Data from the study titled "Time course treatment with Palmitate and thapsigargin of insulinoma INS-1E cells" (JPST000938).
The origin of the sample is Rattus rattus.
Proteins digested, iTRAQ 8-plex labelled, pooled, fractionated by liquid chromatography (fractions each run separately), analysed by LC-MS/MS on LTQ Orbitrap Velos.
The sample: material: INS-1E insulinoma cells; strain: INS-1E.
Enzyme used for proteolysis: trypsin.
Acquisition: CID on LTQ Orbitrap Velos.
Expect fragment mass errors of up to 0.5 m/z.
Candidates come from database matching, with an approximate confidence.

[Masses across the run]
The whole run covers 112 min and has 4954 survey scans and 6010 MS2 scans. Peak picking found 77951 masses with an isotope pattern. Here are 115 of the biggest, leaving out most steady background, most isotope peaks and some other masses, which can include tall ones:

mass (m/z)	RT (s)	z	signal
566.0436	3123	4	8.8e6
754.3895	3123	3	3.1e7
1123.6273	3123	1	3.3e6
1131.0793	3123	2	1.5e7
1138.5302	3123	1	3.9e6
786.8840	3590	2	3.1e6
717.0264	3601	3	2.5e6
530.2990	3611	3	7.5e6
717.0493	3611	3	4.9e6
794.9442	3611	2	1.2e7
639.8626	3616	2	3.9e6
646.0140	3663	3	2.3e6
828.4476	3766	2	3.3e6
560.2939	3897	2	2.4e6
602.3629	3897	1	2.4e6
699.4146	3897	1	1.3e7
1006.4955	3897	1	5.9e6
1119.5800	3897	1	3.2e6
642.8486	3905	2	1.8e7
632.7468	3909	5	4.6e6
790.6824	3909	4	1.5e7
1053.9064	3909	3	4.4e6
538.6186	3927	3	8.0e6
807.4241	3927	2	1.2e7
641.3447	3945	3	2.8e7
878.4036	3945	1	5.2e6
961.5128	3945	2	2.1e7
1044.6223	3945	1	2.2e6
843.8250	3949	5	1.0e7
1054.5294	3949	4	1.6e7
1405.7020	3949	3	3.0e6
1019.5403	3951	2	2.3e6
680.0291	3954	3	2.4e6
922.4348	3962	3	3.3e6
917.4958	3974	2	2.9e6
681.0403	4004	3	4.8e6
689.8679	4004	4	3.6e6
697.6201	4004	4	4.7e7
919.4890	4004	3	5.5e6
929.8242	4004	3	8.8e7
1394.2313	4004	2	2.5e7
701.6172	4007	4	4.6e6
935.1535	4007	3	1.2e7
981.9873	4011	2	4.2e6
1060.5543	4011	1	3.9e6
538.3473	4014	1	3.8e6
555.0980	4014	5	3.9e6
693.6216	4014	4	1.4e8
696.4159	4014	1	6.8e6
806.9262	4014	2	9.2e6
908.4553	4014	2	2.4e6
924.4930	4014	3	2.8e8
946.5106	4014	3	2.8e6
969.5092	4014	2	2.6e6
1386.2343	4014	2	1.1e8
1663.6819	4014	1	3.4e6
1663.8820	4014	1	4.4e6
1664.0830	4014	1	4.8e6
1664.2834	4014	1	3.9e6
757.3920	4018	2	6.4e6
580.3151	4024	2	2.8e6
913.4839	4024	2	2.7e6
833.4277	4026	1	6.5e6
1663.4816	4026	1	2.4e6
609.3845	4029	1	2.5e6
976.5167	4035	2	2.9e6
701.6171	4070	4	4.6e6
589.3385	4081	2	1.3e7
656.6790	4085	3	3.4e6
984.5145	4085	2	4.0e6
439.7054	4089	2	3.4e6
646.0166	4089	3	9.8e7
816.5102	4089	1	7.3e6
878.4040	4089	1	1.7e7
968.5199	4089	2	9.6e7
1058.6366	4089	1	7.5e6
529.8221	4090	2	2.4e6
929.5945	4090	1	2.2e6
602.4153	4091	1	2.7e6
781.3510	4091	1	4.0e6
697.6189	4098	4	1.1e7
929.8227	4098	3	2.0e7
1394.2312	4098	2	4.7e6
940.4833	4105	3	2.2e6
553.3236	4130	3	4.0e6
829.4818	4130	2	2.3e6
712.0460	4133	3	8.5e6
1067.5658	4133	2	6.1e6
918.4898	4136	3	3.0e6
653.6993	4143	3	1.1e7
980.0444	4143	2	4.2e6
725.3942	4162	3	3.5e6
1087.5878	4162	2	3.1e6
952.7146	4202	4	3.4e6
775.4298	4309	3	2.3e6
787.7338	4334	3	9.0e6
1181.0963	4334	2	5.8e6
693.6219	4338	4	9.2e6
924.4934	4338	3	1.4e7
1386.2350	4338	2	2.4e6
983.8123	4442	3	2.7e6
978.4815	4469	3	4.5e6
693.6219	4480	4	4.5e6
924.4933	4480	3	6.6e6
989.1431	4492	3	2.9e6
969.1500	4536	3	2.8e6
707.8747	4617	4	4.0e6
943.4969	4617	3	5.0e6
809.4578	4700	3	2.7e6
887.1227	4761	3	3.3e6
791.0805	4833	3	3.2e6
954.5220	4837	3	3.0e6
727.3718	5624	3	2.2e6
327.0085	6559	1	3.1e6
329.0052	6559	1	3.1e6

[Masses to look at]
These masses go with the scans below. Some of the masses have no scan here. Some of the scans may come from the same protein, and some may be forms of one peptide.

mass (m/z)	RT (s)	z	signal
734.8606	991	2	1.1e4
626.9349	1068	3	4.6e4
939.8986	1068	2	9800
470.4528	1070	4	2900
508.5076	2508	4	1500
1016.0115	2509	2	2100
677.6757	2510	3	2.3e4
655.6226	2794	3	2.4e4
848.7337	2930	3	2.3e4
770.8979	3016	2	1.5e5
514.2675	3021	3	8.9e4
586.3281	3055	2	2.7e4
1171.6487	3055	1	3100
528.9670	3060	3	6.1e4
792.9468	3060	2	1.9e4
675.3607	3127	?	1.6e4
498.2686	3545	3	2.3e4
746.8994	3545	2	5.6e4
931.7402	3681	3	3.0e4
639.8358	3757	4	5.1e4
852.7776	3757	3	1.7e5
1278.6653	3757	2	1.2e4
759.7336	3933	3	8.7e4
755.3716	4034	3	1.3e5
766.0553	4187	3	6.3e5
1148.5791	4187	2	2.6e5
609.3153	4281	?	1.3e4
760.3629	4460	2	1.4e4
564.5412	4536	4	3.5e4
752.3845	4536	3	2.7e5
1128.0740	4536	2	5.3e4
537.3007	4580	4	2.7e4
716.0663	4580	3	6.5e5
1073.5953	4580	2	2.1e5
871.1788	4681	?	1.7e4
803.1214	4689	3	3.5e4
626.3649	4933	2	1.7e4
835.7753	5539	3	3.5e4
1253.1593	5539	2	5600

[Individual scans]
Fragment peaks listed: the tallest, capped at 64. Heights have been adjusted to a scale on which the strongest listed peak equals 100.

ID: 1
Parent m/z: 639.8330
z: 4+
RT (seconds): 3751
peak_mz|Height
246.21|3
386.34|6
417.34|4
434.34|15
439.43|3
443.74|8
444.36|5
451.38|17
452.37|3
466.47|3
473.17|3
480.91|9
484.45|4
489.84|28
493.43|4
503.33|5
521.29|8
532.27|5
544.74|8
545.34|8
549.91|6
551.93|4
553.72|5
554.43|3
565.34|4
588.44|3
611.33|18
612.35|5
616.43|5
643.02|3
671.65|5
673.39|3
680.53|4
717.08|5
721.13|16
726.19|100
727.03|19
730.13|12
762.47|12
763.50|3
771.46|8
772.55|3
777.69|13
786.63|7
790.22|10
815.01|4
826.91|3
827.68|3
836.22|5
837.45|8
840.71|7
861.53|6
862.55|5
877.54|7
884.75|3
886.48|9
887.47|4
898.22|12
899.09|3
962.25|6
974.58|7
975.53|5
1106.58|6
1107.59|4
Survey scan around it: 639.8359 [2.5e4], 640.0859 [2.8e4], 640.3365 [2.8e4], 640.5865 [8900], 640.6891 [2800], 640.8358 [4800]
Fragment assignments: 451.38 -> y1 +K(itraq8) | 611.33 -> y2 +C(cam) | 771.46 -> y3 +C(cam) | 886.48 -> y4 +D | 726.19 -> y10 2+ | 790.22 -> y11 2+ +Q | 898.22 -> y13 2+ +DT | 434.34 -> b1 +(itraq8)-E | 521.29 -> b2 +S | 762.47 -> b4 +LQ | 877.54 -> b5 +D | 489.84 -> b6 2+ +T | 1106.58 -> b7 +Q | 680.53 -> b10 2+ +PVG | 730.13 -> b11 2+ +V | 786.63 -> b12 2+ +L | 503.33 -> b2-H2O | 616.43 -> b3-H2O | 721.13 -> b11-H2O 2+ | 777.69 -> b12-H2O 2+ | 452.37 -> y1 13C | 612.35 -> y2 13C | 763.50 -> b4 13C | 772.55 -> y3 13C | 887.47 -> y4 13C | 1107.59 -> b7 13C
What it could be: {"(itraq8)-ESLQDTQPVGVLVDC(cam)C(cam)K(itraq8)": "99%"}
Protein: RNA cytidine acetyltransferase (Nat10, A6HNS0, Rattus norvegicus)

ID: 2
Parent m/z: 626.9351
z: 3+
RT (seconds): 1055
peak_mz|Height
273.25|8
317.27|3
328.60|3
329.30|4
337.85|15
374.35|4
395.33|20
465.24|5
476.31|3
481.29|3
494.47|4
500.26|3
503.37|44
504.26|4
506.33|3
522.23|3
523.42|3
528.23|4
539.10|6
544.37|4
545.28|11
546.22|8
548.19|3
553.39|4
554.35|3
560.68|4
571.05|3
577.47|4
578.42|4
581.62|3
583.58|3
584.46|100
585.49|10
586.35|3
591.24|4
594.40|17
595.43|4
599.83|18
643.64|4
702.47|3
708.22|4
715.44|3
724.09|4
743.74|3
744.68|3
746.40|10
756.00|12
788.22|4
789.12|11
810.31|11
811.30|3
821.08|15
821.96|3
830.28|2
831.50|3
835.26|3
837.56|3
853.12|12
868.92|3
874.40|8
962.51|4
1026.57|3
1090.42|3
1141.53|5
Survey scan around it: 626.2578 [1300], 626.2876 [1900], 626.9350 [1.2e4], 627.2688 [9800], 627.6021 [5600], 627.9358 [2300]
Fragment assignments: 545.28 -> y4 | 337.85 -> y5 2+ +E | 789.12 -> y6 +D | 395.33 -> y6 2+ | 503.37 -> y8 2+ +TD | 465.24 -> b1 +(itraq8)-C(cam) | 874.40 -> b4 +M(ox)M(ox)D | 1090.42 -> b6 +TD | 853.12 -> b11 2+ | 584.46 -> a2 | 594.40 -> b7-H2O 2+ or b2-H2O
What it could be: {"(itraq8)-C(cam)M(ox)M(ox)DTDDEVRDR": "99%"}
Protein: Coatomer subunit gamma-2 (Copg2, D4ABY2, Rattus norvegicus)

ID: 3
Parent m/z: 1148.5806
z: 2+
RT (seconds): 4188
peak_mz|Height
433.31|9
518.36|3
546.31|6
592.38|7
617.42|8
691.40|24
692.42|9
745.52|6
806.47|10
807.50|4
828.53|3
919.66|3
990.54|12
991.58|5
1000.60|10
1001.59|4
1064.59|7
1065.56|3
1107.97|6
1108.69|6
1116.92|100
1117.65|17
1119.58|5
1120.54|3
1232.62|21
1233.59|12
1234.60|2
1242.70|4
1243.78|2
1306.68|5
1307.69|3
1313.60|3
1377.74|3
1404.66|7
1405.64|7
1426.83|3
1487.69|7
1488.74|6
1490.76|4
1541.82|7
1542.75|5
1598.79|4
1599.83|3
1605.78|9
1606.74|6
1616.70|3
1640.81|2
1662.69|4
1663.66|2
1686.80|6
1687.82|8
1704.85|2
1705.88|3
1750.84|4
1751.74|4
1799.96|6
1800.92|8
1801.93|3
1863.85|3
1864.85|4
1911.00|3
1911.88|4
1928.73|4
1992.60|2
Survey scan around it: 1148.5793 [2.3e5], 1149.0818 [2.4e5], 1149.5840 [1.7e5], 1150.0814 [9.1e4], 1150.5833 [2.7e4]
Fragment assignments: 592.38 -> y4 | 691.40 -> y5 +V | 806.47 -> y6 +D | 990.54 -> y8 +AI | 1119.58 -> y9 +E | 1232.62 -> y10 +L | 1404.66 -> y12 +GD | 1750.84 -> y15 +AQM(ox) | 1863.85 -> y16 +L | 433.31 -> b1 +(itraq8)-Q | 546.31 -> b2 +L | 617.42 -> b3 +A | 745.52 -> b4 +Q | 1064.59 -> b7 +M(ox)GD | 1306.68 -> b9 +LE | 1377.74 -> b10 +A | 1490.76 -> b11 +I | 1605.78 -> b12 +D | 1704.85 -> b13 +V | 1662.69 -> y14-NH3 | 1687.82 -> b13-NH3 | 518.36 -> a2 | 692.42 -> y5 13C | 807.50 -> y6 13C | 991.58 -> y8 13C | 1065.56 -> b7 13C | 1120.54 -> y9 13C | 1233.59 -> y10 13C | 1307.69 -> b9 13C | 1405.64 -> y12 13C | 1606.74 -> b12 13C | 1663.66 -> y14-NH3 13C | 1705.88 -> b13 13C | 1751.74 -> y15 13C | 1864.85 -> y16 13C
What it could be: {"(itraq8)-QLAQM(ox)GDLEAIDVAQW(diox)R": "85%"}
Protein: ADP-ribosylhydrolase ARH1 (Adprh, Q02589, Rattus norvegicus)

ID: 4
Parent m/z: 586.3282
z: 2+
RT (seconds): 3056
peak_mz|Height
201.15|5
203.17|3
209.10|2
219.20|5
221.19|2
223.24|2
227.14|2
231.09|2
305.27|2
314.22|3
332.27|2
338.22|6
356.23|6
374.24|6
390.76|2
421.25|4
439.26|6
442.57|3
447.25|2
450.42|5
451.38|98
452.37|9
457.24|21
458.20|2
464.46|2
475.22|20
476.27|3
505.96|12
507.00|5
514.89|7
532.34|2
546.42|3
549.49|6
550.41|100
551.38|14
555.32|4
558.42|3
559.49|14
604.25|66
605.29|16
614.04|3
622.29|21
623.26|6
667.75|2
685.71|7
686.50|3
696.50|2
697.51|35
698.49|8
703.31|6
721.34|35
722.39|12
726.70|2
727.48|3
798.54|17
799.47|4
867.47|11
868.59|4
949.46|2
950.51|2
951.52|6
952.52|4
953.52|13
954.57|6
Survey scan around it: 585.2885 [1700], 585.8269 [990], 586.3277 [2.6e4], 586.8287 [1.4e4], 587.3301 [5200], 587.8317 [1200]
Fragment assignments: 451.38 -> y1 +K(itraq8) | 550.41 -> y2 +V | 697.51 -> y3 +F | 798.54 -> y4 +T | 374.24 -> b3 +(ac)-TTE | 475.22 -> b4 +T | 622.29 -> b5 +F | 721.34 -> b6 +V | 532.34 -> y2-H2O | 505.96 -> y6-H2O 2+ | 227.14 -> b2-H2O | 356.23 -> b3-H2O | 457.24 -> b4-H2O | 604.25 -> b5-H2O | 703.31 -> b6-H2O | 447.25 -> a4 | 452.37 -> y1 13C | 458.20 -> b4-H2O 13C | 476.27 -> b4 13C | 551.38 -> y2 13C | 605.29 -> b5-H2O 13C | 623.26 -> b5 13C | 698.49 -> y3 13C | 722.39 -> b6 13C | 799.47 -> y4 13C
What it could be: {"(ac)-TTETFVK(itraq8)": "99%"}
Protein: SOSS complex subunit B1 (Nabp2, Q3SWT1, Rattus norvegicus)

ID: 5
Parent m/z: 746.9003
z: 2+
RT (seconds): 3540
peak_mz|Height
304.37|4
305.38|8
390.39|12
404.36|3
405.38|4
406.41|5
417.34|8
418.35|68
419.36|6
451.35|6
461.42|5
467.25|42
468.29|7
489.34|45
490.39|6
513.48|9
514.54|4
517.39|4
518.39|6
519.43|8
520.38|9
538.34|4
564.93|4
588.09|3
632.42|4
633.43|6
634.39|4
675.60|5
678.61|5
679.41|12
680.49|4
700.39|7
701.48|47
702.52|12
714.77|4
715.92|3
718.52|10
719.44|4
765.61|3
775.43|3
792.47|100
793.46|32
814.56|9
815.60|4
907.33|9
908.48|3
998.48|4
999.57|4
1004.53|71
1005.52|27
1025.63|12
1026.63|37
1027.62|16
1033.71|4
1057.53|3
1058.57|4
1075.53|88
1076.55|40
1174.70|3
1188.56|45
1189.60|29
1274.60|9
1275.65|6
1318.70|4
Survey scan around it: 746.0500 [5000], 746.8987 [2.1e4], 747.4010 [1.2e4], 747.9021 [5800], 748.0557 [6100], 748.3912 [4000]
Fragment assignments: 467.25 -> y3 +YER | 679.41 -> y5 +PD | 792.47 -> y6 +L | 907.33 -> y7 +D | 1004.53 -> y8 +P | 1075.53 -> y9 +A | 538.34 -> y9 2+ | 418.35 -> b1 +(itraq8)-I | 489.34 -> b2 +A | 701.48 -> b4 +PD | 814.56 -> b5 +L | 1026.63 -> b7 +PD | 1318.70 -> b9 +YE | 775.43 -> y6-NH3 | 1057.53 -> y9-H2O | 1058.57 -> y9-NH3 | 390.39 -> a1 | 461.42 -> a2 | 419.36 -> b1 13C | 468.29 -> y3 13C | 490.39 -> b2 13C | 680.49 -> y5 13C | 702.52 -> b4 13C | 793.46 -> y6 13C | 815.60 -> b5 13C | 908.48 -> y7 13C | 1005.52 -> y8 13C | 1027.62 -> b7 13C | 1076.55 -> y9 13C
What it could be: {"(itraq8)-IAPDLPDYER": "99%"}
Protein: Leucine rich repeats and calponin homology domain containing 3 (Lrch3, D3ZWD1, Rattus norvegicus)

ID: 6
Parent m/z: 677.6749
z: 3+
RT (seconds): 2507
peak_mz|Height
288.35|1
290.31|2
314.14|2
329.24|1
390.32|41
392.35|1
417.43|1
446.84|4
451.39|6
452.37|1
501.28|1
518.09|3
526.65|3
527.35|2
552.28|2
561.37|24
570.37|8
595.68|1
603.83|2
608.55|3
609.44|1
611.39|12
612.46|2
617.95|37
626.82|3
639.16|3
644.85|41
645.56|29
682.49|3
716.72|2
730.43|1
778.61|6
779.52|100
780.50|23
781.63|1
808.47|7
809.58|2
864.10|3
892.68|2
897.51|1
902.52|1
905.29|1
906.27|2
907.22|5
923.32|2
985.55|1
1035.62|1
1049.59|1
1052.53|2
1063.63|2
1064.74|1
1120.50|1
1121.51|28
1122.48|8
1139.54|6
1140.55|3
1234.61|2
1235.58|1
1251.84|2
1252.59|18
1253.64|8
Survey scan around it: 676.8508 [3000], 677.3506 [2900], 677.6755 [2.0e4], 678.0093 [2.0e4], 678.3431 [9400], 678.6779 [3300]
Fragment assignments: 611.39 -> y2 +C(cam)K(itraq8) | 682.49 -> y3 +A | 779.52 -> y4 +P | 390.32 -> y4 2+ | 446.84 -> y5 2+ +L | 808.47 -> b5 | 1052.53 -> b7 +DE | 1139.54 -> b8 +S | 570.37 -> b8 2+ | 1252.59 -> b9 +L | 626.82 -> b9 2+ | 1121.51 -> b8-H2O | 561.37 -> b8-H2O 2+ | 1234.61 -> b9-H2O | 617.95 -> b9-H2O 2+ | 809.58 -> b5 13C | 1122.48 -> b8-H2O 13C | 1140.55 -> b8 13C | 1235.58 -> b9-H2O 13C | 1253.64 -> b9 13C
What it could be: {"(itraq8)-SSEAEDESLPAC(cam)K(itraq8)": "99%"}
Protein: Ribonuclease P/MRP subunit p30 (Rpp30, A0A8I6AG83, Rattus norvegicus)

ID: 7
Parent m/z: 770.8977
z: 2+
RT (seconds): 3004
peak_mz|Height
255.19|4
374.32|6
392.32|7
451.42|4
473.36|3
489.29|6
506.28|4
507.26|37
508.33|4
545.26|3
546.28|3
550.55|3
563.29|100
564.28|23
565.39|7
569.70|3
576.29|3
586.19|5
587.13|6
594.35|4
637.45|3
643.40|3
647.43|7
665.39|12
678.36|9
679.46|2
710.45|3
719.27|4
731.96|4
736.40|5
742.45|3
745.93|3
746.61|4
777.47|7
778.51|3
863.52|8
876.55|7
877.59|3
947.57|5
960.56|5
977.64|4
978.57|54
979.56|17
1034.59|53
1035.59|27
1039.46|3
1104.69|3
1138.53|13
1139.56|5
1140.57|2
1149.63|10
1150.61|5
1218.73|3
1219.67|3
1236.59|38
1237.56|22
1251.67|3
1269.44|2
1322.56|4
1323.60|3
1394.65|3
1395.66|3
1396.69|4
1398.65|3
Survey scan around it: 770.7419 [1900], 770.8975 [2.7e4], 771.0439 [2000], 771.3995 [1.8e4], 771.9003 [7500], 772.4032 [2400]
Fragment assignments: 506.28 -> y4 | 563.29 -> y5 +G | 678.36 -> y6 +D | 777.47 -> y7 +V | 876.55 -> y8 +V | 947.57 -> y9 +A | 1034.59 -> y10 +S | 1149.63 -> y11 +D | 392.32 -> b1 +(itraq8)-S | 507.26 -> b2 +D | 594.35 -> b3 +S | 665.39 -> b4 +A | 863.52 -> b6 +VV | 978.57 -> b7 +D | 1035.59 -> b8 +G | 255.19 -> y2-NH3 | 545.26 -> y5-H2O | 576.29 -> b3-H2O | 647.43 -> b4-H2O | 960.56 -> b7-H2O | 1104.69 -> b9-H2O | 1251.67 -> b10-H2O | 637.45 -> a4 | 736.40 -> a5 | 508.33 -> b2 13C | 564.28 -> y5 13C | 679.46 -> y6 13C | 778.51 -> y7 13C | 877.59 -> y8 13C | 979.56 -> b7 13C | 1150.61 -> y11 13C
What it could be: {"(itraq8)-SDSAVVDGSFPR": "99%"}
Protein: NHL repeat containing 2 (Nhlrc2, A0ABK0M4I3, Rattus norvegicus)

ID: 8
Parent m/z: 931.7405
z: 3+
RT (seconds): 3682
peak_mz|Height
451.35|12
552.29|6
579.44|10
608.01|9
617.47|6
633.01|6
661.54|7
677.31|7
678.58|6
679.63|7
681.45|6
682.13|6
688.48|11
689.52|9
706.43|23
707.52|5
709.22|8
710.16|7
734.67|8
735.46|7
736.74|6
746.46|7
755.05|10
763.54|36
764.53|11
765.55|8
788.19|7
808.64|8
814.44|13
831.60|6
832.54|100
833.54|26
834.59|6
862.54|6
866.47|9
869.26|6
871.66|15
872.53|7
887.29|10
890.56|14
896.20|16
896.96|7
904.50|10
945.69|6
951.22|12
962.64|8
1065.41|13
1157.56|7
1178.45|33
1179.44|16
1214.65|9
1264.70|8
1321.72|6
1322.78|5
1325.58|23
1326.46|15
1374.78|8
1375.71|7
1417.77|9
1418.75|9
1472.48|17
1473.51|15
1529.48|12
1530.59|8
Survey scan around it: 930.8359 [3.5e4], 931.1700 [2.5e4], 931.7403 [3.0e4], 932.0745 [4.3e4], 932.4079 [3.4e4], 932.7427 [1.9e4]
Fragment assignments: 617.47 -> y5 | 688.48 -> y6 +A | 890.56 -> y8 +SD | 677.31 -> y13 2+ | 763.54 -> b13 2+ | 755.05 -> b13-H2O 2+
What it could be: {"(itraq8)-VAPSGAM(ox)SDSESSSSDSSDAEELAR picked at isotope +1": "50%", "(itraq8)-VAP(ox)SGAMSDSESSSSDSSDAEELAR picked at isotope +1": "10%"}
Protein: Protein CUSTOS (Custos, Q5I034, Rattus norvegicus), if the peptide is right

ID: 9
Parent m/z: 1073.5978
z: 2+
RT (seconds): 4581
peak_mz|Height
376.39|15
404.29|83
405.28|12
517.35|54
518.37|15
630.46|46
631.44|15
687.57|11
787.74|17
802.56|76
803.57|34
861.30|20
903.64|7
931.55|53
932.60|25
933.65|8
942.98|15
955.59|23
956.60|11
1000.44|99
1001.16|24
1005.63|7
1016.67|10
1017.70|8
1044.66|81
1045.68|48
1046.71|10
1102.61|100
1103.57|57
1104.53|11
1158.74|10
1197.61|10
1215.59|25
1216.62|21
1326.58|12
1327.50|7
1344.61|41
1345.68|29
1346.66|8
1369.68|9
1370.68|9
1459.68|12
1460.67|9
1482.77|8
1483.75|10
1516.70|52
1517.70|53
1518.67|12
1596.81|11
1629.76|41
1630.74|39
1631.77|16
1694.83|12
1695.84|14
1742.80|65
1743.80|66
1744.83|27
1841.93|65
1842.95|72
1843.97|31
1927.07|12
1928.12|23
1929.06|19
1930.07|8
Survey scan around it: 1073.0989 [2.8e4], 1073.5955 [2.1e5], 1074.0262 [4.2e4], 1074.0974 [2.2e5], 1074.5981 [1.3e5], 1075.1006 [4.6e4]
Fragment assignments: 1005.63 -> y5 | 1102.61 -> y6 +P | 1215.59 -> y7 +L | 1344.61 -> y8 +E | 1459.68 -> y9 +D | 1516.70 -> y10 +G | 1629.76 -> y11 +L | 1742.80 -> y12 +I | 404.29 -> b1 +(itraq8)-V | 517.35 -> b2 +I | 630.46 -> b3 +L | 687.57 -> b4 +G | 802.56 -> b5 +D | 931.55 -> b6 +E | 1044.66 -> b7 +L | 787.74 -> b9 2+ +PK(itraq8) | 861.30 -> b10 2+ +F | 1197.61 -> y7-H2O | 376.39 -> a1 | 903.64 -> a6 | 1016.67 -> a7 | 405.28 -> b1 13C | 518.37 -> b2 13C | 631.44 -> b3 13C | 803.57 -> b5 13C | 932.60 -> b6 13C | 1045.68 -> b7 13C | 1103.57 -> y6 13C | 1216.62 -> y7 13C | 1345.68 -> y8 13C | 1460.67 -> y9 13C | 1517.70 -> y10 13C | 1630.74 -> y11 13C | 1743.80 -> y12 13C
What it could be: {"(itraq8)-VILGDELPK(itraq8)FYDE": "99%"}
Protein: Proteasome subunit beta type-9 (Psmb9, P28077, Rattus norvegicus)

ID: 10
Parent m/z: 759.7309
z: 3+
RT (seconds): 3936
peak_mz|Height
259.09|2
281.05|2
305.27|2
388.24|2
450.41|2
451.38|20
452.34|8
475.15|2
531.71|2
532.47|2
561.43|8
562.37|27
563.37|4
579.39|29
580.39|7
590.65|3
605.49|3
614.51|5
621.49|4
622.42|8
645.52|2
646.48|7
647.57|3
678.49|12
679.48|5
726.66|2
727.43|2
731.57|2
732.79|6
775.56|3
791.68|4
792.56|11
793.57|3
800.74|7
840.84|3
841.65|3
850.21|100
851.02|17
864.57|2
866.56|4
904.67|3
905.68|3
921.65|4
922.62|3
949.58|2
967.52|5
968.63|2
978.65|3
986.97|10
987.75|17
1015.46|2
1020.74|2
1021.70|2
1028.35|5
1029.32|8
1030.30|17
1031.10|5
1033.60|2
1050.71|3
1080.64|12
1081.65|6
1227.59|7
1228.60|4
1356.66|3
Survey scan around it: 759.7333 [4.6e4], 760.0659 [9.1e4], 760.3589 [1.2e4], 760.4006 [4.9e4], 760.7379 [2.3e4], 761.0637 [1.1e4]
Fragment assignments: 451.38 -> y1 +K(itraq8) | 579.39 -> y2 +Q | 678.49 -> y3 +V | 792.56 -> y4 +N | 921.65 -> y5 +E | 1050.71 -> y6 +E | 622.42 -> b3 +(itraq8)-FGI | 866.56 -> b5 +ED | 967.52 -> b6 +T | 1080.64 -> b7 +L | 1227.59 -> b8 +M(ox) | 614.51 -> b8 2+ | 1356.66 -> b9 +E | 850.21 -> b12 2+ +ENV | 561.43 -> y2-H2O | 562.37 -> y2-NH3 | 775.56 -> y4-NH3 | 1033.60 -> y6-NH3 | 949.58 -> b6-H2O | 563.37 -> y2-NH3 13C | 580.39 -> y2 13C | 679.48 -> y3 13C | 793.57 -> y4 13C | 922.62 -> y5 13C | 968.63 -> b6 13C | 1081.65 -> b7 13C | 1228.60 -> b8 13C
What it could be: {"(itraq8)-FGIEDTLM(ox)EENVQK(itraq8)": "99%"}
Protein: Secretagogin (Scgn, Q6R556, Rattus norvegicus)

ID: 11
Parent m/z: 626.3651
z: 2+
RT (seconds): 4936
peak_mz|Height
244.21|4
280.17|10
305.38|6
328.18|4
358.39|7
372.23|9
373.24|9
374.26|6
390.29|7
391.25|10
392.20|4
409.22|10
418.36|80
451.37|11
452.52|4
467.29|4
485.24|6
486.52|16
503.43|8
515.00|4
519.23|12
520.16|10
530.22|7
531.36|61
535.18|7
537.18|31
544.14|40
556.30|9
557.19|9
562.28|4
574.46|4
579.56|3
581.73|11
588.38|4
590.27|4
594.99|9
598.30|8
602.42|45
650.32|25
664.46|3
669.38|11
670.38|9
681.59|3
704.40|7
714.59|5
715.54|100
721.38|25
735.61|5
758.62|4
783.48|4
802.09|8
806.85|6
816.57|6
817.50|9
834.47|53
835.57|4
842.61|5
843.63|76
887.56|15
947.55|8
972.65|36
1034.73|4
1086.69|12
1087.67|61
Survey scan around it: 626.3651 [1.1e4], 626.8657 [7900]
Fragment assignments: 280.17 -> y2 +NF | 409.22 -> y3 +E | 537.18 -> y4 +Q | 650.32 -> y5 +L | 721.38 -> y6 +A | 834.47 -> y7 +L | 418.36 -> b1 +(itraq8)-I | 531.36 -> b2 +L | 602.42 -> b3 +A | 715.54 -> b4 +L | 843.63 -> b5 +Q | 972.65 -> b6 +E | 1086.69 -> b7 +N | 391.25 -> y3-H2O | 519.23 -> y4-H2O | 704.40 -> y6-NH3 | 817.50 -> y7-NH3 | 390.29 -> a1 | 503.43 -> a2 | 574.46 -> a3 | 835.57 -> y7 13C
What it could be: {"(itraq8)-ILALQENF": "99%"}
Protein: Secretagogin (Scgn, Q6R556, Rattus norvegicus)

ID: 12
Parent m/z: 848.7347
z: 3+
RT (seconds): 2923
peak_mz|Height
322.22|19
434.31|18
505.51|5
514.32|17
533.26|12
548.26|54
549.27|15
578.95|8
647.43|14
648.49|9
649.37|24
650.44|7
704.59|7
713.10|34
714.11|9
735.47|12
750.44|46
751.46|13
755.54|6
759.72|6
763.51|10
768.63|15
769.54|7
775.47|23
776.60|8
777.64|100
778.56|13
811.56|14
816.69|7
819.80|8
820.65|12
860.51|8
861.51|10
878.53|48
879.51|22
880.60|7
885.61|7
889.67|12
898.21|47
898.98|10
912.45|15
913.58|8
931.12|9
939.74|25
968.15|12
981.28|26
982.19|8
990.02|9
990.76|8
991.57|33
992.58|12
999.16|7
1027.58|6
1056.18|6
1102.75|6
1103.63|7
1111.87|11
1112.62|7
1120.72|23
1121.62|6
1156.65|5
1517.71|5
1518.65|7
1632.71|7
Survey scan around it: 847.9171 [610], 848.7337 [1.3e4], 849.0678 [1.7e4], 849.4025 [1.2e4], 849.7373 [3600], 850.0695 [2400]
Fragment assignments: 322.22 -> y2 +FR | 548.26 -> y4 +PE | 649.37 -> y5 +T | 750.44 -> y6 +T | 878.53 -> y7 +Q | 991.57 -> y8 +L | 1120.72 -> y9 +E | 1517.71 -> y13 | 759.72 -> y13 2+ | 1632.71 -> y14 +D | 885.61 -> y15 2+ +H | 1056.18 -> y18 2+ +VNQ | 434.31 -> b1 +(itraq8)-E | 533.26 -> b2 +V | 647.43 -> b3 +N | 775.47 -> b4 +Q | 912.45 -> b5 +H | 1027.58 -> b6 +D | 514.32 -> b6 2+ | 1156.65 -> b7 +E | 578.95 -> b7 2+ | 713.10 -> b10 2+ +D(-h2o)GN | 777.64 -> b11 2+ +E | 898.21 -> b13 2+ +LQ | 999.16 -> b15 2+ +TT | 1111.87 -> b17 2+ +PE | 860.51 -> y7-H2O | 861.51 -> y7-NH3 | 768.63 -> b11-H2O 2+ | 990.02 -> b15-H2O 2+ | 549.27 -> y4 13C | 650.44 -> y5 13C | 751.46 -> y6 13C | 776.60 -> b4 13C | 879.51 -> y7 13C | 913.58 -> b5 13C | 992.58 -> y8 13C | 1121.62 -> y9 13C
What it could be: {"(itraq8)-EVNQHDED(-h2o)GNELQTTPEFR": "80%"}
Protein: Protein CUSTOS (Custos, Q5I034, Rattus norvegicus), if the peptide is right

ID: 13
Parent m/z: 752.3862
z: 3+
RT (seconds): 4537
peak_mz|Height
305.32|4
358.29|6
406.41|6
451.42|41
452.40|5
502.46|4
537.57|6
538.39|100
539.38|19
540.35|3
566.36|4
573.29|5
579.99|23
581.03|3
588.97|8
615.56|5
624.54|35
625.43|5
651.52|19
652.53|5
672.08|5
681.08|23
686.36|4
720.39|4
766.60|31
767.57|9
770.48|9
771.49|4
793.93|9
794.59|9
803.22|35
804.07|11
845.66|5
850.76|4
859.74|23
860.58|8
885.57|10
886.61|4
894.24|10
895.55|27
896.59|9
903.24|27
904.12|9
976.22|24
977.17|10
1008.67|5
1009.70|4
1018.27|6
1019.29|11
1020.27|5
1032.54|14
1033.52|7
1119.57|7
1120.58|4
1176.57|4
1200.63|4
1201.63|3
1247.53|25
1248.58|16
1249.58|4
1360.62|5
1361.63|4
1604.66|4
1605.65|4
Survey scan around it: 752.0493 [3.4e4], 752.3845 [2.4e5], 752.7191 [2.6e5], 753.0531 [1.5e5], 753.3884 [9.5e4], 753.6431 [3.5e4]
Fragment assignments: 451.42 -> y1 +K(itraq8) | 538.39 -> y2 +S | 651.52 -> y3 +I | 766.60 -> y4 +D | 895.55 -> y5 +E | 1008.67 -> y6 +L | 845.66 -> y13 2+ | 406.41 -> b1 +(itraq8)-T | 566.36 -> b2 +C(cam) | 770.48 -> b4 +GF | 885.57 -> b5 +D | 1032.54 -> b6 +F | 1119.57 -> b7 +S | 1176.57 -> b8 +G | 588.97 -> b8 2+ | 1247.53 -> b9 +A | 624.54 -> b9 2+ | 1360.62 -> b10 +L | 681.08 -> b10 2+ | 1604.66 -> b12 +ED | 803.22 -> b12 2+ | 859.74 -> b13 2+ +I | 903.24 -> b14 2+ +S | 579.99 -> b8-H2O 2+ | 615.56 -> b9-H2O 2+ | 672.08 -> b10-H2O 2+ | 793.93 -> b12-H2O 2+ | 894.24 -> b14-H2O 2+ | 452.40 -> y1 13C | 539.38 -> y2 13C | 652.53 -> y3 13C | 767.57 -> y4 13C | 771.49 -> b4 13C | 886.61 -> b5 13C | 896.59 -> y5 13C | 1009.70 -> y6 13C | 1033.52 -> b6 13C | 1120.58 -> b7 13C | 1248.58 -> b9 13C | 1361.63 -> b10 13C | 1605.65 -> b12 13C
What it could be: {"(itraq8)-TC(cam)GFDFSGALEDISK(itraq8)": "99%"}
Protein: Aspartate aminotransferase, mitochondrial (Got2, P00507, Rattus norvegicus)

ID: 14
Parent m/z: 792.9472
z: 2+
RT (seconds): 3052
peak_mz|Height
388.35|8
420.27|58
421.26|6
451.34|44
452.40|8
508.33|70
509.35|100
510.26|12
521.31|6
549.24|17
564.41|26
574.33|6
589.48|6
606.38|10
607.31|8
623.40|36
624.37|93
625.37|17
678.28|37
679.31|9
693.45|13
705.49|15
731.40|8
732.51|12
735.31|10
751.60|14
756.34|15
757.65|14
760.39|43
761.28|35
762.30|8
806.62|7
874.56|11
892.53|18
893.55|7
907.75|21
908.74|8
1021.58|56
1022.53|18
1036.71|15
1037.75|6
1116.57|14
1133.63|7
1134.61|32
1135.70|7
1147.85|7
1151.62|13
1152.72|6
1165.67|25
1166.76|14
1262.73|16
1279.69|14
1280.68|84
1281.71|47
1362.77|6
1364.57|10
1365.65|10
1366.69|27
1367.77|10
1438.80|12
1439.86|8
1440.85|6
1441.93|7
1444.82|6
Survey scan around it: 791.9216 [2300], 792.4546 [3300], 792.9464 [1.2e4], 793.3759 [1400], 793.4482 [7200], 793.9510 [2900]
Fragment assignments: 451.34 -> y1 +K(itraq8) | 564.41 -> y2 +L | 693.45 -> y3 +E | 806.62 -> y4 +L | 907.75 -> y5 +T | 1036.71 -> y6 +E | 1165.67 -> y7 +E | 420.27 -> b1 +(itraq8)-D | 549.24 -> b2 +E | 678.28 -> b3 +E | 892.53 -> b5 +TL | 1021.58 -> b6 +E | 1134.61 -> b7 +L | 574.33 -> y7-H2O 2+ | 874.56 -> b5-H2O | 1116.57 -> b7-H2O | 521.31 -> a2 | 421.26 -> b1 13C | 452.40 -> y1 13C | 679.31 -> b3 13C | 893.55 -> b5 13C | 908.74 -> y5 13C | 1022.53 -> b6 13C | 1037.75 -> y6 13C | 1135.70 -> b7 13C | 1166.76 -> y7 13C
What it could be: {"(itraq8)-DEETLELK(itraq8)": "99%"}
Protein: Kinesin-like protein (Kif3b, A0ABK0LAF7, Rattus norvegicus)

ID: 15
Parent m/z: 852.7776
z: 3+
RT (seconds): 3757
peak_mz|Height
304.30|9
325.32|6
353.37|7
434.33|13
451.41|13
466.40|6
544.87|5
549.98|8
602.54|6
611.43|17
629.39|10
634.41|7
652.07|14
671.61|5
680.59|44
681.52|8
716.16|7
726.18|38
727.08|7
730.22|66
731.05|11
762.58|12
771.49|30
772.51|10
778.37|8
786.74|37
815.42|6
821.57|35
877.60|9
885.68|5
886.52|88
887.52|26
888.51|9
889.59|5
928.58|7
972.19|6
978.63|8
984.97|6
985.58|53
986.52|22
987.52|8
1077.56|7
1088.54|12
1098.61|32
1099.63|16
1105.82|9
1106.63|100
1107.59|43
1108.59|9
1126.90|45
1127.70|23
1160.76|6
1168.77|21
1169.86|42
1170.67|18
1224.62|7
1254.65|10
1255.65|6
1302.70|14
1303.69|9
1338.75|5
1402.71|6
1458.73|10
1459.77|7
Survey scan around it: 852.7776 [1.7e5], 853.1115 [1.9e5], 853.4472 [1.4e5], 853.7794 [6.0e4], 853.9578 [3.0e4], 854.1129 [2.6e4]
The same neutral mass as scan 1, at another charge and at about the same time. Shared peaks include that scan's b10 2+, b11 2+, b12 2+, y1, y2, y3, y4 and y10 2+.
Fragment assignments: 451.41 -> y1 +K(itraq8) | 611.43 -> y2 +C(cam) | 771.49 -> y3 +C(cam) | 886.52 -> y4 +D | 985.58 -> y5 +V | 1098.61 -> y6 +L | 549.98 -> y6 2+ | 1254.65 -> y8 +GV | 726.18 -> y10 2+ +PV | 434.33 -> b1 +(itraq8)-E | 634.41 -> b3 +SL | 762.58 -> b4 +Q | 877.60 -> b5 +D | 978.63 -> b6 +T | 1106.63 -> b7 +Q | 602.54 -> b8 2+ +P | 1302.70 -> b9 +V | 652.07 -> b9 2+ | 680.59 -> b10 2+ +G | 1458.73 -> b11 +V | 730.22 -> b11 2+ | 786.74 -> b12 2+ +L | 1088.54 -> b7-H2O | 671.61 -> b10-H2O 2+ | 772.51 -> y3 13C | 887.52 -> y4 13C | 986.52 -> y5 13C | 1099.63 -> y6 13C | 1107.59 -> b7 13C | 1255.65 -> y8 13C | 1303.69 -> b9 13C | 1459.77 -> b11 13C
What it could be: {"(itraq8)-ESLQDTQPVGVLVDC(cam)C(cam)K(itraq8)": "99%"}
Protein: RNA cytidine acetyltransferase (Nat10, A6HNS0, Rattus norvegicus)

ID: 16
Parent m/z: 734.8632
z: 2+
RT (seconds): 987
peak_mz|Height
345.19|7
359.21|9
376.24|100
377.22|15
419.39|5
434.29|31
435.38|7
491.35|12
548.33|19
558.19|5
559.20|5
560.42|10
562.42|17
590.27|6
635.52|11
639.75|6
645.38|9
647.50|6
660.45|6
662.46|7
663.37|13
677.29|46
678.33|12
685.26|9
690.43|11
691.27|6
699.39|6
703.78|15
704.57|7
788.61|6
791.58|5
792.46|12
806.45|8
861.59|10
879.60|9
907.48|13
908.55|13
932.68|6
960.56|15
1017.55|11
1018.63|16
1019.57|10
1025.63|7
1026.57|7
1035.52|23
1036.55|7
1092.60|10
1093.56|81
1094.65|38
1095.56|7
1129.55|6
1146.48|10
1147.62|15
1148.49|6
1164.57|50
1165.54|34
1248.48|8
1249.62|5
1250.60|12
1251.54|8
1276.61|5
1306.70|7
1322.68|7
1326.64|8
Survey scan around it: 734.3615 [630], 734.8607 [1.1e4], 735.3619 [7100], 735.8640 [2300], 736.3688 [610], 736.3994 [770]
Fragment assignments: 376.24 -> y4 | 491.35 -> y5 +D | 590.27 -> y6 +V | 677.29 -> y7 +S | 806.45 -> y8 +E | 907.48 -> y9 +T | 1035.52 -> y10 +Q | 434.29 -> b1 +(itraq8)-E | 562.42 -> b2 +Q | 663.37 -> b3 +T | 792.46 -> b4 +E | 879.60 -> b5 +S | 1093.56 -> b7 +VD | 359.21 -> y4-NH3 | 1017.55 -> y10-H2O | 645.38 -> b3-H2O | 960.56 -> b6-H2O | 1276.61 -> b10-H2O | 635.52 -> a3 | 377.22 -> y4 13C | 435.38 -> b1 13C | 678.33 -> y7 13C | 1036.55 -> y10 13C | 1094.65 -> b7 13C
What it could be: {"(itraq8)-EQTESVDGGSR": "99%"}
Protein: Zinc finger CCCH type containing 13 (Zc3h13, E9PSN4, Rattus norvegicus)

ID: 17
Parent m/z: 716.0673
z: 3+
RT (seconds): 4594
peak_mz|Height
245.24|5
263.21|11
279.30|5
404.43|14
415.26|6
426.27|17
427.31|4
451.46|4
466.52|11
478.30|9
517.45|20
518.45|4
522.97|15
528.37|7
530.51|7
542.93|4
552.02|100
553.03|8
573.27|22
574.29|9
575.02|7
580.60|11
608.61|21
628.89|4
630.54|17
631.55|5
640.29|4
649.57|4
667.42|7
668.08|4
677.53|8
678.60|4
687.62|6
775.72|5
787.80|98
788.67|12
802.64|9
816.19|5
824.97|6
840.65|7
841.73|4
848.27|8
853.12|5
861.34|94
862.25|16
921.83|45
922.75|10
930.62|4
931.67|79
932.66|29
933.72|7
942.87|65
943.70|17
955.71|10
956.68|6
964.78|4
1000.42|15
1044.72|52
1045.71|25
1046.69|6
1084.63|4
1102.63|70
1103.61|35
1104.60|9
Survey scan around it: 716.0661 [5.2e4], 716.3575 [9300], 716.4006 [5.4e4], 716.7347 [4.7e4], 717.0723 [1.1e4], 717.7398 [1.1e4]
The same neutral mass as scan 9, in a different charge state and at about the same time. The peaks in common include that scan's b3, b4, b5, b6, b7, b9 2+, b10 2+ and y6.
Fragment assignments: 263.21 -> y2 +DE | 426.27 -> y3 +Y | 573.27 -> y4 +F | 1102.63 -> y6 +PK(itraq8) | 552.02 -> y6 2+ | 608.61 -> y7 2+ +L | 404.43 -> b1 +(itraq8)-V | 517.45 -> b2 +I | 630.54 -> b3 +L | 687.62 -> b4 +G | 802.64 -> b5 +D | 931.67 -> b6 +E | 466.52 -> b6 2+ | 1044.72 -> b7 +L | 522.97 -> b7 2+ | 787.80 -> b9 2+ +PK(itraq8) | 861.34 -> b10 2+ +F | 942.87 -> b11 2+ +Y | 1000.42 -> b12 2+ +D | 245.24 -> y2-H2O | 1084.63 -> y6-H2O | 542.93 -> y6-H2O 2+ | 427.31 -> y3 13C | 518.45 -> b2 13C | 574.29 -> y4 13C | 631.55 -> b3 13C | 932.66 -> b6 13C | 1045.71 -> b7 13C | 1103.61 -> y6 13C
What it could be: {"(itraq8)-VILGDELPK(itraq8)FYDE": "99%"}
Protein: Proteasome subunit beta type-9 (Psmb9, P28077, Rattus norvegicus)

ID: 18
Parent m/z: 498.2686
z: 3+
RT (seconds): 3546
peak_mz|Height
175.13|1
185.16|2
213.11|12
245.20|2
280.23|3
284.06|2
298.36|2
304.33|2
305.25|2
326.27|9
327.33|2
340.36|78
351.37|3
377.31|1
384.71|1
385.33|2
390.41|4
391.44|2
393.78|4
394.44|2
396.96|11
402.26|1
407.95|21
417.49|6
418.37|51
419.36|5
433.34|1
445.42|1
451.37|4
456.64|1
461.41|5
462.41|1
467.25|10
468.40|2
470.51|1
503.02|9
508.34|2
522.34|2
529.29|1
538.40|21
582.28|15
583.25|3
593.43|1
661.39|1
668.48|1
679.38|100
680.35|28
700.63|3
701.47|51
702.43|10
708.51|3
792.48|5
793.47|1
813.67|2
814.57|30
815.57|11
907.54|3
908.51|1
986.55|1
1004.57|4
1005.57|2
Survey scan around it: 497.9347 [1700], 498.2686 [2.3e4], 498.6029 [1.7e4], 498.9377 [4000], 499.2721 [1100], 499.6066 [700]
The same neutral mass as scan 5, at another charge and at about the same time. The peaks in common include scan 5's b4, b5, y3, y5, y6, y7, y8 and y9 2+.
Fragment assignments: 304.33 -> y2 +ER | 467.25 -> y3 +Y | 582.28 -> y4 +D | 679.38 -> y5 +P | 340.36 -> y5 2+ | 792.48 -> y6 +L | 396.96 -> y6 2+ | 907.54 -> y7 +D | 1004.57 -> y8 +P | 503.02 -> y8 2+ | 538.40 -> y9 2+ +A | 418.37 -> b1 +(itraq8)-I | 245.20 -> b2 2+ +A | 701.47 -> b4 +PD | 814.57 -> b5 +L | 407.95 -> b5 2+ | 390.41 -> a1 | 461.41 -> a2 | 419.36 -> b1 13C | 468.40 -> y3 13C | 583.25 -> y4 13C | 680.35 -> y5 13C | 702.43 -> b4 13C | 793.47 -> y6 13C | 815.57 -> b5 13C | 908.51 -> y7 13C | 1005.57 -> y8 13C
What it could be: {"(itraq8)-IAPDLPDYER": "99%"}
Protein: Leucine rich repeats and calponin homology domain containing 3 (Lrch3, D3ZWD1, Rattus norvegicus)

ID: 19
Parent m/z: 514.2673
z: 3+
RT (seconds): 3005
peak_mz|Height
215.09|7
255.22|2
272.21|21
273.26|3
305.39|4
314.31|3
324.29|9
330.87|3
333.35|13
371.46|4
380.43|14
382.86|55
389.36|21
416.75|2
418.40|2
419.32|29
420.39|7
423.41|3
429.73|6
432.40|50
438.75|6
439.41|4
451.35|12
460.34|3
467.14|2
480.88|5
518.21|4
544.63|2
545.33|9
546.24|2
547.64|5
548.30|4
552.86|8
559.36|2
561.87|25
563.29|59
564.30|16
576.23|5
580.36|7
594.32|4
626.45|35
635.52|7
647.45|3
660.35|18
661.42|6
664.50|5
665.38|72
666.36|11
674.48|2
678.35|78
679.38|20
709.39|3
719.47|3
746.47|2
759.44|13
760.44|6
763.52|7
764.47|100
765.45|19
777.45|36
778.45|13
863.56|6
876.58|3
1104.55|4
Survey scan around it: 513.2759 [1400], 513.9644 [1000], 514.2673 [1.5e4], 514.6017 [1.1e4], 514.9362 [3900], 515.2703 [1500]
Same neutral mass as scan 7, in a different charge state and at about the same time. The peaks in common include scan 7's b3, b4, b6, y5, y6, y7 and y8.
Fragment assignments: 272.21 -> y2 +PR | 419.32 -> y3 +F | 563.29 -> y5 +GS | 678.35 -> y6 +D | 777.45 -> y7 +V | 389.36 -> y7 2+ | 876.58 -> y8 +V | 438.75 -> y8 2+ | 594.32 -> b3 +(itraq8)-SDS | 665.38 -> b4 +A | 333.35 -> b4 2+ | 764.47 -> b5 +V | 382.86 -> b5 2+ | 863.56 -> b6 +V | 432.40 -> b6 2+ | 561.87 -> b9 2+ +DGS | 635.52 -> b10 2+ +F | 255.22 -> y2-NH3 | 545.33 -> y5-H2O | 660.35 -> y6-H2O | 759.44 -> y7-H2O | 380.43 -> y7-H2O 2+ | 647.45 -> b4-H2O | 746.47 -> b5-H2O | 1104.55 -> b9-H2O | 552.86 -> b9-H2O 2+ | 626.45 -> b10-H2O 2+ | 420.39 -> y3 13C | 546.24 -> y5-H2O 13C | 564.30 -> y5 13C | 661.42 -> y6-H2O 13C | 666.36 -> b4 13C | 679.38 -> y6 13C | 765.45 -> b5 13C | 778.45 -> y7 13C
What it could be: {"(itraq8)-SDSAVVDGSFPR": "99%"}
Protein: NHL repeat containing 2 (Nhlrc2, A0ABK0M4I3, Rattus norvegicus)

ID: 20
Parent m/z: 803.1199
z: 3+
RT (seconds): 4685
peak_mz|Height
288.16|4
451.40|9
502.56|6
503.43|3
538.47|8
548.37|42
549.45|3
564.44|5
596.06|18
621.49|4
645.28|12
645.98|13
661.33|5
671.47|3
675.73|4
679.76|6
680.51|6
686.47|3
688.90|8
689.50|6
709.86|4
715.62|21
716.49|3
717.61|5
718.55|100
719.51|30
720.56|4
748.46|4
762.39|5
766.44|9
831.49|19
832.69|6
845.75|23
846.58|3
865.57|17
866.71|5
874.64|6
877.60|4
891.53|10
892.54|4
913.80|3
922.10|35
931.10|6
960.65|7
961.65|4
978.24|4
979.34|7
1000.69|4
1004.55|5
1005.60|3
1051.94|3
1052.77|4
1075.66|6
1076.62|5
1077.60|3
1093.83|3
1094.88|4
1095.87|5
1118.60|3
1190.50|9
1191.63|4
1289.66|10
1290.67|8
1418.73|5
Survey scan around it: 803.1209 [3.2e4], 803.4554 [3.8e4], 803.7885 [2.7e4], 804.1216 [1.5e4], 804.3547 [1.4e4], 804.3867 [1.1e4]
Fragment assignments: 451.40 -> y1 +K(itraq8) | 564.44 -> y2 +L | 621.49 -> y3 +G | 718.55 -> y4 +P | 831.49 -> y5 +L | 960.65 -> y6 +E | 762.39 -> b5 | 891.53 -> b6 +E | 1004.55 -> b7 +L | 1075.66 -> b8 +A | 538.47 -> b8 2+ | 596.06 -> b9 2+ +D | 1289.66 -> b10 +V | 645.28 -> b10 2+ | 688.90 -> b11 2+ +S | 845.75 -> b14 2+ +AEL | 922.10 -> b16 2+ +PG | 715.62 -> b12-H2O 2+ | 719.51 -> y4 13C | 832.69 -> y5 13C | 892.54 -> b6 13C | 961.65 -> y6 13C | 1005.60 -> b7 13C | 1076.62 -> b8 13C | 1290.67 -> b10 13C
What it could be: {"(itraq8)-SEGALELADVSAELPGLK(itraq8)": "99%"}
Protein: tRNA (cytosine(34)-C(5))-methyltransferase (Nsun2, D4A3S8, Rattus norvegicus)

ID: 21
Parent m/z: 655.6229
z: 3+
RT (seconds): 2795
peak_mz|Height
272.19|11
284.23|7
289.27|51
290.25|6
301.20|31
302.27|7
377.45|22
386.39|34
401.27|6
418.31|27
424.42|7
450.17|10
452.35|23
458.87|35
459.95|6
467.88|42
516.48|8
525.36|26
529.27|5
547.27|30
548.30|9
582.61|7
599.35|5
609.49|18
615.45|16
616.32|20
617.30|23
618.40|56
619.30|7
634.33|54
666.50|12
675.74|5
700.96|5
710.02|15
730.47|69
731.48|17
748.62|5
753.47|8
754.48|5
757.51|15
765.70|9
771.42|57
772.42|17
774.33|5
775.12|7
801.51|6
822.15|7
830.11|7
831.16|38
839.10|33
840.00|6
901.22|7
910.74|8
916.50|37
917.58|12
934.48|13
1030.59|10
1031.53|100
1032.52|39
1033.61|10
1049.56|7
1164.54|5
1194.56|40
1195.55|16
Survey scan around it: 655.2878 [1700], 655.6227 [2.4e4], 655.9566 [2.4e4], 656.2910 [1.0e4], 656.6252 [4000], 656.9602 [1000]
Fragment assignments: 289.27 -> y2 +NR | 418.31 -> y3 +E | 547.27 -> y4 +E | 634.33 -> y5 +S | 771.42 -> y6 +H | 386.39 -> y6 2+ | 934.48 -> y7 +Y | 467.88 -> y7 2+ | 1049.56 -> y8 +D | 525.36 -> y8 2+ | 1164.54 -> y9 +D | 618.40 -> y10 2+ +A | 675.74 -> y11 2+ +D | 757.51 -> y12 2+ +Y | 452.35 -> b1 +(itraq8)-F | 615.45 -> b2 +Y | 730.47 -> b3 +D | 801.51 -> b4 +A | 916.50 -> b5 +D | 1031.53 -> b6 +D | 1194.56 -> b7 +Y | 666.50 -> b8 2+ +H | 710.02 -> b9 2+ +S | 774.33 -> b10 2+ +E | 839.10 -> b11 2+ +E | 272.19 -> y2-NH3 | 529.27 -> y4-H2O | 616.32 -> y5-H2O | 617.30 -> y5-NH3 | 753.47 -> y6-H2O | 377.45 -> y6-H2O 2+ | 609.49 -> y10-H2O 2+ | 700.96 -> b9-H2O 2+ | 424.42 -> a1 | 458.87 -> b5 2+ or y7-H2O 2+ | 516.48 -> b6 2+ or y8-H2O 2+ | 548.30 -> y4 13C | 731.48 -> b3 13C | 772.42 -> y6 13C | 917.58 -> b5 13C | 1032.52 -> b6 13C | 1195.55 -> b7 13C
What it could be: {"(itraq8)-FYDADDYHSEENR": "99%"}
Protein: Probable gluconokinase (Idnk, Q32PY9, Rattus norvegicus)

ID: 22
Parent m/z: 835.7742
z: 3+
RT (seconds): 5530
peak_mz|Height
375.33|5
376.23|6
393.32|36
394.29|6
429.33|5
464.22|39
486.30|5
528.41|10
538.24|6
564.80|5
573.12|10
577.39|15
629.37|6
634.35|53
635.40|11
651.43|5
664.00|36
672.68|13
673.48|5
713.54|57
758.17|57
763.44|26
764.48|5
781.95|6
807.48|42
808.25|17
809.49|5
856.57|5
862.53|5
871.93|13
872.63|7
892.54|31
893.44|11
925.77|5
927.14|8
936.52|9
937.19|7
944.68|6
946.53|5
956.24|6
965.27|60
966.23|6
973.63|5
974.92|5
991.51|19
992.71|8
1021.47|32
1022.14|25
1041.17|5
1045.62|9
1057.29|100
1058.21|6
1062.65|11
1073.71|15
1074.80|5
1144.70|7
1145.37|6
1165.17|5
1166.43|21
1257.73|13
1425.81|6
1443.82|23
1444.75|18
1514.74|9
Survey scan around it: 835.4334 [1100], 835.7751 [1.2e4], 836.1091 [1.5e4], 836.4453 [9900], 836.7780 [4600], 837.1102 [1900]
Fragment assignments: 393.32 -> y2 +W(diox)R | 464.22 -> y3 +A | 577.39 -> y4 +L | 634.35 -> y5 +G | 763.44 -> y6 +E | 892.54 -> y7 +E | 991.51 -> y8 +V | 1062.65 -> y9 +A | 944.68 -> b6 | 1073.71 -> b7 +E | 1144.70 -> b8 +A | 1257.73 -> b9 +L | 1443.82 -> b11 +SV | 758.17 -> b12 2+ +A | 807.48 -> b13 2+ +V | 936.52 -> b15 2+ +EE | 965.27 -> b16 2+ +G | 1021.47 -> b17 2+ +L | 1057.29 -> b18 2+ +A | 1166.43 -> b19 2+ +W(diox) | 375.33 -> y2-H2O | 973.63 -> y8-H2O | 664.00 -> b10-H2O 2+ | 1425.81 -> b11-H2O | 713.54 -> b11-H2O 2+ | 956.24 -> b16-H2O 2+ | 573.12 -> b8 2+ or y10-NH3 2+ | 1045.62 -> a7 or y9-NH3 | 394.29 -> y2 13C | 635.40 -> y5 13C | 764.48 -> y6 13C | 893.44 -> y7 13C | 1074.80 -> b7 13C | 1444.75 -> b11 13C
What it could be: {"(itraq8)-VIDNPTEALSVAVEEGLAW(diox)R": "90%"}
Protein: Growth factor receptor-bound protein 14 (Grb14, O88900, Rattus norvegicus)

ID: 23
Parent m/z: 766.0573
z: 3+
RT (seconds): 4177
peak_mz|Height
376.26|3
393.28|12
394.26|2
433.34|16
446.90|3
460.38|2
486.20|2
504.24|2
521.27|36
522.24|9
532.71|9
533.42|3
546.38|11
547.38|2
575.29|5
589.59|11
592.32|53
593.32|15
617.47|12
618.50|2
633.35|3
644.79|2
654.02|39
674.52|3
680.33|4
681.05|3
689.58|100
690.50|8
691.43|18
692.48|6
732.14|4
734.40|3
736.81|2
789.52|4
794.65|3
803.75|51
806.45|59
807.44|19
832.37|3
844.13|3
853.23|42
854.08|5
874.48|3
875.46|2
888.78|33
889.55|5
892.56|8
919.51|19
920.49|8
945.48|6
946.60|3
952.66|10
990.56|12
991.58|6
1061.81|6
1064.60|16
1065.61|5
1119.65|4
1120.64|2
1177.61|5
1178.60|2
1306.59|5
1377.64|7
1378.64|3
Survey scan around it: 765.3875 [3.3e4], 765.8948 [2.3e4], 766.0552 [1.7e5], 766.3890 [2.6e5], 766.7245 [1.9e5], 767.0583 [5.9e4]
Same neutral mass as scan 3, in a different charge state and at about the same time. Shared peaks include that scan's b7, b9, b10, y4, y5, y6, y8 and y9.
Fragment assignments: 393.28 -> y2 +W(diox)R | 521.27 -> y3 +Q | 592.32 -> y4 +A | 691.43 -> y5 +V | 806.45 -> y6 +D | 919.51 -> y7 +I | 460.38 -> y7 2+ | 990.56 -> y8 +A | 1119.65 -> y9 +E | 433.34 -> b1 +(itraq8)-Q | 546.38 -> b2 +L | 617.47 -> b3 +A | 892.56 -> b5 +QM(ox) | 1064.60 -> b7 +GD | 1177.61 -> b8 +L | 589.59 -> b8 2+ | 1306.59 -> b9 +E | 654.02 -> b9 2+ | 1377.64 -> b10 +A | 689.58 -> b10 2+ | 803.75 -> b12 2+ +ID | 853.23 -> b13 2+ +V | 888.78 -> b14 2+ +A | 952.66 -> b15 2+ +Q | 376.26 -> y2-NH3 | 504.24 -> y3-NH3 | 575.29 -> y4-NH3 | 874.48 -> b5-H2O | 844.13 -> b13-H2O 2+ | 394.26 -> y2 13C | 522.24 -> y3 13C | 547.38 -> b2 13C | 593.32 -> y4 13C | 618.50 -> b3 13C | 692.48 -> y5 13C | 807.44 -> y6 13C | 875.46 -> b5-H2O 13C | 920.49 -> y7 13C | 991.58 -> y8 13C | 1065.61 -> b7 13C | 1120.64 -> y9 13C | 1178.60 -> b8 13C | 1378.64 -> b10 13C
What it could be: {"(itraq8)-QLAQM(ox)GDLEAIDVAQW(diox)R": "90%"}
Protein: ADP-ribosylhydrolase ARH1 (Adprh, Q02589, Rattus norvegicus)

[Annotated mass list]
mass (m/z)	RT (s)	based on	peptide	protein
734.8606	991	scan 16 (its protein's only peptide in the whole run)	(itraq8)-EQTESVDGGSR	Zc3h13 (rests on one peptide)
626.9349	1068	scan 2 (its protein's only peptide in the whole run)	(itraq8)-C(cam)M(ox)M(ox)DTDDEVRDR	Copg2 (rests on one peptide)
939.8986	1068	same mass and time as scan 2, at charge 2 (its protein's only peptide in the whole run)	(itraq8)-C(cam)M(ox)M(ox)DTDDEVRDR	Copg2 (rests on one peptide)
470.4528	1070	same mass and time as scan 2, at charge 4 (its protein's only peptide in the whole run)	(itraq8)-C(cam)M(ox)M(ox)DTDDEVRDR	Copg2 (rests on one peptide)
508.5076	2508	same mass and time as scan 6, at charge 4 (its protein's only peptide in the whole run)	(itraq8)-SSEAEDESLPAC(cam)K(itraq8)	Rpp30 (rests on one peptide)
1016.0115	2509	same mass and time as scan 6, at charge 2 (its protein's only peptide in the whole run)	(itraq8)-SSEAEDESLPAC(cam)K(itraq8)	Rpp30 (rests on one peptide)
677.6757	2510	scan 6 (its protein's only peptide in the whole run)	(itraq8)-SSEAEDESLPAC(cam)K(itraq8)	Rpp30 (rests on one peptide)
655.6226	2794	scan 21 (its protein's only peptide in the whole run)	(itraq8)-FYDADDYHSEENR	Idnk (rests on one peptide)
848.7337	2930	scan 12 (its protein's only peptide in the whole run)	(itraq8)-EVNQHDED(-h2o)GNELQTTPEFR (uncertain)	Custos, if the peptide is right (rests on one peptide)
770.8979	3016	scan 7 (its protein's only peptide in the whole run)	(itraq8)-SDSAVVDGSFPR	Nhlrc2 (rests on one peptide)
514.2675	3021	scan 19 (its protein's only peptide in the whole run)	(itraq8)-SDSAVVDGSFPR	Nhlrc2 (rests on one peptide)
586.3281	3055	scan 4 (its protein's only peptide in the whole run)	(ac)-TTETFVK(itraq8)	Nabp2 (rests on one peptide)
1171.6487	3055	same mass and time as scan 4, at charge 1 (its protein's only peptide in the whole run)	(ac)-TTETFVK(itraq8)	Nabp2 (rests on one peptide)
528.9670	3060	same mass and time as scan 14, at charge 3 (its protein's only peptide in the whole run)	(itraq8)-DEETLELK(itraq8)	Kif3b (rests on one peptide)
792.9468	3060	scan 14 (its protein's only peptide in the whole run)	(itraq8)-DEETLELK(itraq8)	Kif3b (rests on one peptide)
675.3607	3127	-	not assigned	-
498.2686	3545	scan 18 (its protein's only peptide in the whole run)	(itraq8)-IAPDLPDYER	Lrch3 (rests on one peptide)
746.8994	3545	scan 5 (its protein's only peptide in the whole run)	(itraq8)-IAPDLPDYER	Lrch3 (rests on one peptide)
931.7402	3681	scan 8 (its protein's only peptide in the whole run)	(itraq8)-VAPSGAM(ox)SDSESSSSDSSDAEELAR picked at isotope +1 (uncertain)	Custos, if the peptide is right (rests on one peptide)
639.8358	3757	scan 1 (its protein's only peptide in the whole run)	(itraq8)-ESLQDTQPVGVLVDC(cam)C(cam)K(itraq8)	Nat10 (rests on one peptide)
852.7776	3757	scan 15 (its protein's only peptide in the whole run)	(itraq8)-ESLQDTQPVGVLVDC(cam)C(cam)K(itraq8)	Nat10 (rests on one peptide)
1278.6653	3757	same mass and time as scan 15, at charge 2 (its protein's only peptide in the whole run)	(itraq8)-ESLQDTQPVGVLVDC(cam)C(cam)K(itraq8)	Nat10 (rests on one peptide)
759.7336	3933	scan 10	(itraq8)-FGIEDTLM(ox)EENVQK(itraq8)	Scgn
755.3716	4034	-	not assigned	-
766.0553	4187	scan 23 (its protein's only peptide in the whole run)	(itraq8)-QLAQM(ox)GDLEAIDVAQW(diox)R	Adprh (rests on one peptide)
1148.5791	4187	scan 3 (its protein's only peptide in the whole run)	(itraq8)-QLAQM(ox)GDLEAIDVAQW(diox)R	Adprh (rests on one peptide)
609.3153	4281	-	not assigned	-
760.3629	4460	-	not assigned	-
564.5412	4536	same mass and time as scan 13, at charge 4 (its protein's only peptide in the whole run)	(itraq8)-TC(cam)GFDFSGALEDISK(itraq8)	Got2 (rests on one peptide)
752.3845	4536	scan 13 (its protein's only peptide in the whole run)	(itraq8)-TC(cam)GFDFSGALEDISK(itraq8)	Got2 (rests on one peptide)
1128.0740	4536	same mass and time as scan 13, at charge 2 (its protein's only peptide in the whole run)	(itraq8)-TC(cam)GFDFSGALEDISK(itraq8)	Got2 (rests on one peptide)
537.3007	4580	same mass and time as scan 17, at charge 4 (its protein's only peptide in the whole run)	(itraq8)-VILGDELPK(itraq8)FYDE	Psmb9 (rests on one peptide)
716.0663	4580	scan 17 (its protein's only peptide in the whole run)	(itraq8)-VILGDELPK(itraq8)FYDE	Psmb9 (rests on one peptide)
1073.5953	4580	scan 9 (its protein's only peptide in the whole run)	(itraq8)-VILGDELPK(itraq8)FYDE	Psmb9 (rests on one peptide)
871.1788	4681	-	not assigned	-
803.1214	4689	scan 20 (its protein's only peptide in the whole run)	(itraq8)-SEGALELADVSAELPGLK(itraq8)	Nsun2 (rests on one peptide)
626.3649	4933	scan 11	(itraq8)-ILALQENF	Scgn
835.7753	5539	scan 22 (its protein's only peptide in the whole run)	(itraq8)-VIDNPTEALSVAVEEGLAW(diox)R	Grb14 (rests on one peptide)
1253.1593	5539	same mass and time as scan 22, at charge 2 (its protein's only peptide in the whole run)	(itraq8)-VIDNPTEALSVAVEEGLAW(diox)R	Grb14 (rests on one peptide)

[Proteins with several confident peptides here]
- Scans 10 and 11: 2 peptides of Secretagogin (Scgn, Q6R556, Rattus norvegicus). These scans cover residues 48-61 and 177-184 of its 276 residues.